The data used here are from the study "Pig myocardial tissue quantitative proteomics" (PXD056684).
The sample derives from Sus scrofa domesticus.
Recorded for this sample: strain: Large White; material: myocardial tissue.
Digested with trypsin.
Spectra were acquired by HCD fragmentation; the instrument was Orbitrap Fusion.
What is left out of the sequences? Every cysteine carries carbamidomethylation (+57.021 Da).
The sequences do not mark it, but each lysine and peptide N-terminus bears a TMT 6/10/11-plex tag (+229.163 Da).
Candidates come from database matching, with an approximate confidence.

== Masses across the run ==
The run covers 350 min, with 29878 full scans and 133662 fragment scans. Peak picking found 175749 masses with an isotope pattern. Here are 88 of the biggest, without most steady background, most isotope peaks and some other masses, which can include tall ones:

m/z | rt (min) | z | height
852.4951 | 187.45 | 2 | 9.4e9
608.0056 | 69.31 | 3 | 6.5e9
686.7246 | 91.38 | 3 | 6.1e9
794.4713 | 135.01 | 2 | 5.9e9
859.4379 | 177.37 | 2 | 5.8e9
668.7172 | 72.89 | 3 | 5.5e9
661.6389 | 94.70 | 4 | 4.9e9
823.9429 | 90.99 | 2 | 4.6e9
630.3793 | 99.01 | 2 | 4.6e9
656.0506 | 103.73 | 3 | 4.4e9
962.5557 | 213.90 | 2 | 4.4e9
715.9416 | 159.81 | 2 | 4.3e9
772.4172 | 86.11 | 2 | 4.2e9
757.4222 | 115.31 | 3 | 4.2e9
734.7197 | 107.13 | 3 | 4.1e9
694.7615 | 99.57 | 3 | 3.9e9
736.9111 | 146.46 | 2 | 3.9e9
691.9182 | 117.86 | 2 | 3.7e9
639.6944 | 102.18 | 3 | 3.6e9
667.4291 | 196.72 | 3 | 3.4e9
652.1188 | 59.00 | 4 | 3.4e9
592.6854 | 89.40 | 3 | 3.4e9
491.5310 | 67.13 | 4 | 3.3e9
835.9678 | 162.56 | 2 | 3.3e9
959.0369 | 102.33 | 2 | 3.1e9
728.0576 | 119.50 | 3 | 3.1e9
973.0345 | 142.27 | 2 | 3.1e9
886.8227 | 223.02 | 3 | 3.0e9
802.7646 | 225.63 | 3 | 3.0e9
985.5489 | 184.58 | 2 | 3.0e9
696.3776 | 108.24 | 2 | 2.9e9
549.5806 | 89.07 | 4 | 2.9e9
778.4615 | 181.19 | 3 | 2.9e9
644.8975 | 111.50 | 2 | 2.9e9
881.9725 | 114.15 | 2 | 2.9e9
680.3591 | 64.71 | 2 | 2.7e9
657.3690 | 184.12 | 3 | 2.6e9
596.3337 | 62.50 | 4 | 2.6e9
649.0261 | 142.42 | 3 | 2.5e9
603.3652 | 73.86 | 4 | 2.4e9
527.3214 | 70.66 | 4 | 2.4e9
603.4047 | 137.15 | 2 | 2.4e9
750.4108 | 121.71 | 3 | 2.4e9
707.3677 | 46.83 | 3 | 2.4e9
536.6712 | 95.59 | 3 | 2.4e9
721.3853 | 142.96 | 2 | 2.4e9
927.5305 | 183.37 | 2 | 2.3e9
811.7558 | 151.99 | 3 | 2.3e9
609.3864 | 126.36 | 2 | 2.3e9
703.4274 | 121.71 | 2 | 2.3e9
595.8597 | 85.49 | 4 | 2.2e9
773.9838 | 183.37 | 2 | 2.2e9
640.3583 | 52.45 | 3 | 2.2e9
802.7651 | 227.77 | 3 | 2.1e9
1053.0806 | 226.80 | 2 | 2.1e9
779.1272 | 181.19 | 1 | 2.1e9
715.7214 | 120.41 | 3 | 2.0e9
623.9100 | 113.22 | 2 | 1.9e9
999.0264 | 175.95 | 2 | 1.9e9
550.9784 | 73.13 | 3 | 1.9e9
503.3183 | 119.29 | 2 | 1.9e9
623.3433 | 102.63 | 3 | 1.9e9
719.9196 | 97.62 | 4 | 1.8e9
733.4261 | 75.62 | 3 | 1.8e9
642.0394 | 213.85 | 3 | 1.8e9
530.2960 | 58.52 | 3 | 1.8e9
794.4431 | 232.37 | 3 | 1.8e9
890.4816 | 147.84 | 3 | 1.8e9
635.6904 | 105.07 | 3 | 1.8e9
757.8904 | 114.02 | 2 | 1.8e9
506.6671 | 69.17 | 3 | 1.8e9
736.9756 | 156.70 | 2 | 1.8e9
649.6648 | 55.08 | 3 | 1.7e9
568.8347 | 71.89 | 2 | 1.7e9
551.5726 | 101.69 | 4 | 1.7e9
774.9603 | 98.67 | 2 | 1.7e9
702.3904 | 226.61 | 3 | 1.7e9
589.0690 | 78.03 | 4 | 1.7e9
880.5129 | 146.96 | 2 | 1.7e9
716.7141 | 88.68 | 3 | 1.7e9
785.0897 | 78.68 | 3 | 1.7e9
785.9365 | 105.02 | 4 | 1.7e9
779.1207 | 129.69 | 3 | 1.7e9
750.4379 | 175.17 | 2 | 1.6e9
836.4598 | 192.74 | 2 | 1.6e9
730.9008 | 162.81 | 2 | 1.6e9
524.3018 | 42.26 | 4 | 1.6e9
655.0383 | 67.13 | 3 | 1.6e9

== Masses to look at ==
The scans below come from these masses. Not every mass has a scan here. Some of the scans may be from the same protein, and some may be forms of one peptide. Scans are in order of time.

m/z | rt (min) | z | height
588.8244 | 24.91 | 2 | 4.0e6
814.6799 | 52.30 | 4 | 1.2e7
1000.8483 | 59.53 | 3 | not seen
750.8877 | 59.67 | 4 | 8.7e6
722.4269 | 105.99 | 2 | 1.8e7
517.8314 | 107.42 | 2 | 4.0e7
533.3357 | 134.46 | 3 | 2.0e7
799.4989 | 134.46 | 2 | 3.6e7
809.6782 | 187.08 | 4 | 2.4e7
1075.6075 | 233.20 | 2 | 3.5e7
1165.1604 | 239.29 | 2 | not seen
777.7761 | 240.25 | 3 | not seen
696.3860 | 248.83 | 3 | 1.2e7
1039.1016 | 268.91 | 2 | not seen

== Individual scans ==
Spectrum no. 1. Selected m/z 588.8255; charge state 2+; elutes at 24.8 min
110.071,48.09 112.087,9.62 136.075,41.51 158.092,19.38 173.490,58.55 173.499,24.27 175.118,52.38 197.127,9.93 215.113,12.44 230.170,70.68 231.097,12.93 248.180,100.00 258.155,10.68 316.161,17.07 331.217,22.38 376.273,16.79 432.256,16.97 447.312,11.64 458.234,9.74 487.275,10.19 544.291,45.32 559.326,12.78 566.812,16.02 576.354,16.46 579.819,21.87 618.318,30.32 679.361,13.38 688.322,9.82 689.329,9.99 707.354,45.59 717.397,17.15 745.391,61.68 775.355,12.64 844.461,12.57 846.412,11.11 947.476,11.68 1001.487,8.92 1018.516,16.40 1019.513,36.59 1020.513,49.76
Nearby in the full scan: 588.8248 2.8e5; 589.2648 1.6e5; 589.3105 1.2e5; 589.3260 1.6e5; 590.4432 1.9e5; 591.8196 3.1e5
Peaks accounted for: 175.118 [y1+ +R], 432.256 [y4+ +VTG], 618.318 [y6+ +GE], 331.217 [b1+ +T], 559.326 [b3+ +VE], 745.391 [b5+ +GE], 844.461 [b6+ +V], 158.092 [y1-NH3+], 215.113 [y2-NH3+], 316.161 [y3-NH3+], 717.397 [a5+], 579.819 [p-H2O++], 112.087 [imm(R-NH3)], 230.170 [intact tag]
Best candidate: TVEGEVTGR
Confidence in the match: 99%
Protein: Gamma-sarcoglycan (A0A480QXF8)

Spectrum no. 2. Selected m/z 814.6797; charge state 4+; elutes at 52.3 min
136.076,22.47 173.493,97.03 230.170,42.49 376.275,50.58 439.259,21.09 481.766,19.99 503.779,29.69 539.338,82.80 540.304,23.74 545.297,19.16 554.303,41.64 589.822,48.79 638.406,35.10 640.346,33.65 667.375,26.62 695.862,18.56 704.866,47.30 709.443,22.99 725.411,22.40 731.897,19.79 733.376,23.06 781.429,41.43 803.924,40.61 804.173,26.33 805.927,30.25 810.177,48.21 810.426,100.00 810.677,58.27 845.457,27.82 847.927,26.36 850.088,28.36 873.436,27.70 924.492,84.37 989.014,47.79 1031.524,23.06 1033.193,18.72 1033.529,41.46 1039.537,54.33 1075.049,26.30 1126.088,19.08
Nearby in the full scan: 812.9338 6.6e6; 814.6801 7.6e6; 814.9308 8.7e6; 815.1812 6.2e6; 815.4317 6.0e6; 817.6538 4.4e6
Peaks accounted for: 376.275 [y1+ +K], 539.338 [y2+ +Y], 638.406 [y3+ +V], 709.443 [y4+ +A], 667.375 [y9++], 731.897 [y10++ +E], 781.429 [y11++ +V], 845.457 [y12++ +Q], 924.492 [y14++ +GT], 989.014 [y15++ +E], 1039.537 [y16++ +T], 1075.049 [y17++ +A], 503.779 [b6++], 554.303 [b7++ +T], 589.822 [b8++ +A], 640.346 [b9++ +T], 704.866 [b10++ +E], 733.376 [b11++ +G], 847.927 [b13++ +TQ], 873.436 [b21+++], 725.411 [b4-NH3+], 545.297 [b7-H2O++], 695.862 [b10-H2O++], 1031.524 [b16-NH3++], 810.177 [p-H2O++++], 810.426 [p-NH3++++], 136.076 [imm(Y)], 230.170 [intact tag], 810.677 [p-NH3++++ isotope]
Best candidate: VREQYTTATEGTQVERPENQAVYK
Confidence in the match: 99%
Protein: Gamma-sarcoglycan (A0A480QXF8)

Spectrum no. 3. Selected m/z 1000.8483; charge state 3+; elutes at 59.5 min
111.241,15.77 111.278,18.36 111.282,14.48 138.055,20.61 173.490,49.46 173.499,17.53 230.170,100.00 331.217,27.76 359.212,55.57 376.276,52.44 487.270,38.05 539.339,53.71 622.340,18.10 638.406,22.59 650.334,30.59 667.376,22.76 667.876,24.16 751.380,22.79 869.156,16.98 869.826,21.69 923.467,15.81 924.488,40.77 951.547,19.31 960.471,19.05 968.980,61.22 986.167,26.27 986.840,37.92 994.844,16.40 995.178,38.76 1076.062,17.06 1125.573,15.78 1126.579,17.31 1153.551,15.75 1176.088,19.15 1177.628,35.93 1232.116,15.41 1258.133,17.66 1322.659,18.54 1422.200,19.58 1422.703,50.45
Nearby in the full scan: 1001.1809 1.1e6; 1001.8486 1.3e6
Relative to scan 2, this peptide measures about 255.17 Da lighter. Shared peaks include scan 2's y1+, y2+, y3+, y9++ and y14++.
Peaks accounted for: 376.276 [y1+ +K], 539.339 [y2+ +Y], 638.406 [y3+ +V], 951.547 [y6+ +NQA], 1177.628 [y8+ +PE], 667.376 [y9++ +R], 924.488 [y14++], 1125.573 [y18++], 1176.088 [y19++ +T], 359.212 [b1+ +E], 487.270 [b2+ +Q], 650.334 [b3+ +Y], 751.380 [b4+ +T], 923.467 [b6+ +TA], 1153.551 [b8+ +TE], 331.217 [a1+], 622.340 [a3+], 994.844 [p-H2O+++], 995.178 [p-NH3+++], 230.170 [intact tag], 667.876 [y9++ isotope]
Best candidate: EQYTTATEGTQVERPENQAVYK
Confidence in the match: 99%
Protein: Gamma-sarcoglycan (A0A480QXF8)

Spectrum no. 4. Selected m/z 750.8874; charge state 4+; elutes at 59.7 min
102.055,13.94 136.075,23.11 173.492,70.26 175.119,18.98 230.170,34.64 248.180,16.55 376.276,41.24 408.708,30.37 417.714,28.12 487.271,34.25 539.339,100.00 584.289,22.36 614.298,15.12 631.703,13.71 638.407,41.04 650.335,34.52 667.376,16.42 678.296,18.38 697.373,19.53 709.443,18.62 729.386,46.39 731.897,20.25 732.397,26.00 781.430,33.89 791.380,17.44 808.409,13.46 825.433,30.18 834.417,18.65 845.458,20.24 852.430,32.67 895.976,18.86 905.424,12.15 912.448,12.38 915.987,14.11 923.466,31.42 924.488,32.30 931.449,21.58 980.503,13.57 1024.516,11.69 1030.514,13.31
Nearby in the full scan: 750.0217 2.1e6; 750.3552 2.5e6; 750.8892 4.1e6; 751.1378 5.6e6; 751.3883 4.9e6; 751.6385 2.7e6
Same neutral mass as scan 3, at another charge and at about the same time. Shared peaks include scan 3's b2+, b3+, b6+, y1+, y2+, y3+, y9++ and y14++.
Peaks accounted for: 376.276 [y1+ +K], 539.339 [y2+ +Y], 638.407 [y3+ +V], 709.443 [y4+ +A], 667.376 [y9++], 731.897 [y10++ +E], 781.430 [y11++ +V], 845.458 [y12++ +Q], 895.976 [y13++ +T], 924.488 [y14++ +G], 487.271 [b2+ +EQ], 650.335 [b3+ +Y], 852.430 [b5+ +TT], 923.466 [b6+ +A], 1024.516 [b7+ +T], 912.448 [b14++], 915.987 [y14-NH3++], 980.503 [y15-NH3++], 834.417 [b5-H2O+], 102.055 [imm(E)], 136.075 [imm(Y)], 230.170 [intact tag], 732.397 [y10++ isotope]
Best candidate: EQYTTATEGTQVERPENQAVYK
Confidence in the match: 99%
Protein: Gamma-sarcoglycan (A0A480QXF8)
Likely also present: M[Oxidation]EGDLNEM[Oxidation]EIQLSHANR (3+, m/z 750.02): 175.119 [y1+], 584.289 [y5+], 678.296 [b4+], 697.373 [y6+], 791.380 [b5+], 825.433 [y7+], 905.424 [b6+]

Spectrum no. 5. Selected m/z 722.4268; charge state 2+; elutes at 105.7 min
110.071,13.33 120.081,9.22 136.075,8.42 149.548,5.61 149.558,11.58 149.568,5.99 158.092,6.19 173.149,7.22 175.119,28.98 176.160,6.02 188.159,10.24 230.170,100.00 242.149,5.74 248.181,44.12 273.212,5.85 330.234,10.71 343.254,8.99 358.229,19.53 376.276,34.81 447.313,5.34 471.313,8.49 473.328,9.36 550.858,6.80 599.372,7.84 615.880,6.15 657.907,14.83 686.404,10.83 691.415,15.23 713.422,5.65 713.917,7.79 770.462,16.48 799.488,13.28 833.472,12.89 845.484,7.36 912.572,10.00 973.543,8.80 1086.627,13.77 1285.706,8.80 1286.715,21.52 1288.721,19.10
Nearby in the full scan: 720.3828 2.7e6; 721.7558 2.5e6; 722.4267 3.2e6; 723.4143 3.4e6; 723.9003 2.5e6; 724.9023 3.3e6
Peaks accounted for: 175.119 [y1+ +R], 845.484 [y8+], 973.543 [y9+ +Q], 1086.627 [y10+ +L], 358.229 [b1+ +Q], 471.313 [b2+ +L], 599.372 [b3+ +Q], 686.404 [b4+ +S], 799.488 [b5+ +I], 912.572 [b6+ +I], 158.092 [y1-NH3+], 330.234 [a1+], 713.422 [p-H2O++], 713.917 [p-NH3++], 230.170 [intact tag]
Best candidate: QLQSIIQAASR
Confidence in the match: 99%
Protein: Desmoplakin (A0A480EUM4)

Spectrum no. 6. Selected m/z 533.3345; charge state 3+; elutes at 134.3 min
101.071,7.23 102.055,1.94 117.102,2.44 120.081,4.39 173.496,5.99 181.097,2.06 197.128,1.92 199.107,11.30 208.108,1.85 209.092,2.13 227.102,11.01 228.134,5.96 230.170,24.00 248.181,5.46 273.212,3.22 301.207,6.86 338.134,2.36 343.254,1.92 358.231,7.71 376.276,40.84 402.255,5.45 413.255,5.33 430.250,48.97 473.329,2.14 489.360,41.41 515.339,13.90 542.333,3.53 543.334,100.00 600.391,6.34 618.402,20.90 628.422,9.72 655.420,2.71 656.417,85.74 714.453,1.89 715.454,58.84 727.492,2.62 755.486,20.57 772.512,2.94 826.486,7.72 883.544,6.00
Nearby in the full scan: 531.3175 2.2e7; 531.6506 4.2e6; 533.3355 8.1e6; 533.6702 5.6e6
Peaks accounted for: 376.276 [y1+ +K], 489.360 [y2+ +L], 618.402 [y3+ +E], 715.454 [y4+ +P], 358.231 [y4++], 301.207 [b1+ +A], 430.250 [b2+ +E], 543.334 [b3+ +L], 656.417 [b4+ +I], 755.486 [b5+ +V], 883.544 [b6+ +Q], 600.391 [y3-H2O+], 826.486 [y5-NH3+], 413.255 [y5-H2O++], 273.212 [a1+], 402.255 [a2+], 515.339 [a3+], 628.422 [a4+], 727.492 [a5+], 199.107 [internal-PE-CO], 209.092 [internal-PE-H2O], 227.102 [internal-PE], 228.134 [internal-VQ], 101.071 [imm(Q)], 102.055 [imm(E)], 230.170 [intact tag]
Best candidate: AELIVQPELK
Confidence in the match: 99%
Protein: Desmoplakin (A0A480EUM4)

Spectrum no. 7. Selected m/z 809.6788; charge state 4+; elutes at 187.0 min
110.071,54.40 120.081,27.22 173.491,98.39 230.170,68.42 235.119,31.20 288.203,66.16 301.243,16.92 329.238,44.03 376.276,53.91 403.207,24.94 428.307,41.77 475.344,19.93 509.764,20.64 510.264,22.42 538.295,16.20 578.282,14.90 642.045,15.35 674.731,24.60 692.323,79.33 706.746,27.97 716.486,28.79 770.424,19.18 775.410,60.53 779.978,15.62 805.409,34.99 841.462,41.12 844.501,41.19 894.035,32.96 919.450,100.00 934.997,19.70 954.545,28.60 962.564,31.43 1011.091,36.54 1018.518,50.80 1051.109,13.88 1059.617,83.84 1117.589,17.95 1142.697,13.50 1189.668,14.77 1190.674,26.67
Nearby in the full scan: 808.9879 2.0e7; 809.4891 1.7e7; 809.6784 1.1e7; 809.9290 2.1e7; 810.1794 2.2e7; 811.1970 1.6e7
Peaks accounted for: 288.203 [y2+ +LR], 775.410 [y6+], 934.997 [y16++], 329.238 [b1+ +V], 770.424 [b6+], 841.462 [b7+ +A], 954.545 [b8+ +L], 301.243 [a1+], 110.071 [imm(H)], 120.081 [imm(F)], 230.170 [intact tag]
Best candidate: VTGPEGALFEHSVETPLVRPDPFQDLR
Confidence in the match: 90%
Protein: Gamma-sarcoglycan (A0A480QXF8)
Likely also present: TSCNLNVVPPHVEFLRPLTDLQVK (4+, m/z 809.46): 376.276 [y1+], 475.344 [y2+], 578.282 [b3+], 692.323 [b4+], 716.486 [y4+], 805.409 [b5+], 919.450 [b6+], 1018.518 [b7+], 1117.589 [b8+], 1142.697 [y8+]

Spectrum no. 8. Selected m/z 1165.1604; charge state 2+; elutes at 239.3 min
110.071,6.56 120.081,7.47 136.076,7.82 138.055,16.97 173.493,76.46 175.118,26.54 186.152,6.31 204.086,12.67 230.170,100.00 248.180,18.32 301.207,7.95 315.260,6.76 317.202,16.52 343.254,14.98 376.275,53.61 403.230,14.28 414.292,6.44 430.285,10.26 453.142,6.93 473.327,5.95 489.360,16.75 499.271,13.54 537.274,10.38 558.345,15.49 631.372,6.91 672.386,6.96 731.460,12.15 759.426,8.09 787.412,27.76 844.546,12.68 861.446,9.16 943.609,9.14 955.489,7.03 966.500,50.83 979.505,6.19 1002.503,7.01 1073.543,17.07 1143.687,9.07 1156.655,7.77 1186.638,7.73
Peaks accounted for: 376.275 [y1+ +K], 489.360 [y2+ +L], 731.460 [y4+ +NQ], 844.546 [y5+ +L], 943.609 [y6+ +V], 1143.687 [y8+ +AE], 317.202 [b1+ +S], 430.285 [b2+ +I], 558.345 [b3+ +Q], 672.386 [b4+ +N], 787.412 [b5+ +D], 1002.503 [b7+ +SQ], 1073.543 [b8+ +A], 230.170 [intact tag]
Best candidate: SIQNDSQAIAEVLNQLK
Confidence in the match: 99%
Protein: Desmoplakin (A0A480EUM4)

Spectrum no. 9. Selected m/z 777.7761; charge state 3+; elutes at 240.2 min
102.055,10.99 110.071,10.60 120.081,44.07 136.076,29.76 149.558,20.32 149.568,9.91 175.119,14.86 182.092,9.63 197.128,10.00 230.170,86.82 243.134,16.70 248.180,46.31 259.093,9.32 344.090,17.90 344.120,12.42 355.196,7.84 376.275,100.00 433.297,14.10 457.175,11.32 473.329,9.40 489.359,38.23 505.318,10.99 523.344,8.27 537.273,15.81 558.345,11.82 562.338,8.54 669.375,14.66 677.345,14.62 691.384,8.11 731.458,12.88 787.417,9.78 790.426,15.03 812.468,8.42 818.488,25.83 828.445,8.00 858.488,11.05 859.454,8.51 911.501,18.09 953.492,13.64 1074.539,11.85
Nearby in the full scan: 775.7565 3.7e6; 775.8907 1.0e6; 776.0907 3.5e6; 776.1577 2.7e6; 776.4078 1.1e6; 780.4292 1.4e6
Peaks accounted for: 376.275 [y1+ +K], 489.359 [y2+ +L], 731.458 [y4+ +NQ], 558.345 [b3+ +SIQ], 787.417 [b5+ +ND], 102.055 [imm(E)], 230.170 [intact tag]
Best candidate: SIQNDSQAIAEVLNQLK selected as M+2
Confidence in the match: 85%
Protein: Desmoplakin (A0A480EUM4)

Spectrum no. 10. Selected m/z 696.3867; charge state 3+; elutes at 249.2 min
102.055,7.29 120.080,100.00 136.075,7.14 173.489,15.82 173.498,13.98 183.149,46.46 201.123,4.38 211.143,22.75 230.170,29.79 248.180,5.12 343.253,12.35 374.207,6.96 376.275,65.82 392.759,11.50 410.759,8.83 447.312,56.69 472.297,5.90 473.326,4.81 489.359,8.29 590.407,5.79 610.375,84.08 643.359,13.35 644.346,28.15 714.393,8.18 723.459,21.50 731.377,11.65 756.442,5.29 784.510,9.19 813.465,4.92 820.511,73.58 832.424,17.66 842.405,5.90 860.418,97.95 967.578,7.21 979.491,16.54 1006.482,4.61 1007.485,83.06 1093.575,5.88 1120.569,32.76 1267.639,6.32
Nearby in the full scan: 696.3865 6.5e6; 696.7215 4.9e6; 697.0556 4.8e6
Peaks accounted for: 376.275 [y1+ +K], 447.312 [y2+ +A], 610.375 [y3+ +Y], 723.459 [y4+ +L], 820.511 [y5+ +P], 410.759 [y5++], 967.578 [y6+ +F], 343.253 [b1+ +L], 472.297 [b2+ +E], 644.346 [b4+ +GD], 731.377 [b5+ +S], 860.418 [b6+ +E], 1007.485 [b7+ +F], 1120.569 [b8+ +L], 1267.639 [b9+ +F], 842.405 [b6-H2O+], 832.424 [a6+], 979.491 [a7+], 183.149 [internal-PL-CO], 211.143 [internal-PL], 374.207 [internal-PLY], 102.055 [imm(E)], 120.080 [imm(F)], 136.075 [imm(Y)], 230.170 [intact tag]
Best candidate: LEGDSEFLFPLYAK
Confidence in the match: 99%
Protein: Gamma-sarcoglycan (A0A480QXF8)

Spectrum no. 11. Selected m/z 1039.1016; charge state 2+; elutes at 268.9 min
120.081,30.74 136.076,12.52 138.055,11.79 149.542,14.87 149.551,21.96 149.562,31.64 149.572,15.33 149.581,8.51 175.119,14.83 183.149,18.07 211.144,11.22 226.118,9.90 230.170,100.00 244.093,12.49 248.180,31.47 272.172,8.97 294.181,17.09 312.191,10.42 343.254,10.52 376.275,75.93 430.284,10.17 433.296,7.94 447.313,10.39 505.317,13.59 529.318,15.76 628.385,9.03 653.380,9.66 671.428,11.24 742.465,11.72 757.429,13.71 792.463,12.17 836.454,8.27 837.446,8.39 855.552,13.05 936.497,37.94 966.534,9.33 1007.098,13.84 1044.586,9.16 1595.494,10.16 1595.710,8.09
Peaks accounted for: 376.275 [y1+ +K], 430.284 [b2+ +SL], 671.428 [b4+ +LQ], 742.465 [b5+ +A], 855.552 [b6+ +I], 1007.098 [p-CH4SO++], 230.170 [intact tag]
Best candidate: SLLQAILQTEDM[Oxidation]LK
Confidence in the match: 90%
Protein: Desmoplakin (A0A480EUM4)

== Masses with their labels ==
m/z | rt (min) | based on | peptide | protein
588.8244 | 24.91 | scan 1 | TVEGEVTGR | Gamma-sarcoglycan (A0A480QXF8)
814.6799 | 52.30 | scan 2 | VREQYTTATEGTQVERPENQAVYK | Gamma-sarcoglycan (A0A480QXF8)
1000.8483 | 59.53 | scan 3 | EQYTTATEGTQVERPENQAVYK | Gamma-sarcoglycan (A0A480QXF8)
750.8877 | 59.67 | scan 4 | EQYTTATEGTQVERPENQAVYK | Gamma-sarcoglycan (A0A480QXF8)
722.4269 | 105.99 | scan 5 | QLQSIIQAASR | Desmoplakin (A0A480EUM4)
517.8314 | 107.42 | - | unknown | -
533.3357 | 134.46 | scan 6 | AELIVQPELK | Desmoplakin (A0A480EUM4)
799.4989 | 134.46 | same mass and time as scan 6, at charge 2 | AELIVQPELK | Desmoplakin (A0A480EUM4)
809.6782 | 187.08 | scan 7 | VTGPEGALFEHSVETPLVRPDPFQDLR | Gamma-sarcoglycan (A0A480QXF8)
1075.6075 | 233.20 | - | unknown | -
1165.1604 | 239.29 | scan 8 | SIQNDSQAIAEVLNQLK | Desmoplakin (A0A480EUM4)
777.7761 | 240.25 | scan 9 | SIQNDSQAIAEVLNQLK selected as M+2 | Desmoplakin (A0A480EUM4)
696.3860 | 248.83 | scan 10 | LEGDSEFLFPLYAK | Gamma-sarcoglycan (A0A480QXF8)
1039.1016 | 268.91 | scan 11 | SLLQAILQTEDM[Oxidation]LK | Desmoplakin (A0A480EUM4)

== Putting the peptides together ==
- Scans 1, 2, 3, 4, 7 and 10: 5 peptides of Gamma-sarcoglycan (A0A480QXF8). These scans cover residues 82-105, 160-173, 197-205 and 247-273 of its 370 residues.
- Scans 5, 6, 8, 9 and 11: 4 peptides of Desmoplakin (A0A480EUM4). These scans cover residues 94-103, 280-290, 720-736 and 781-794 of its 2885 residues.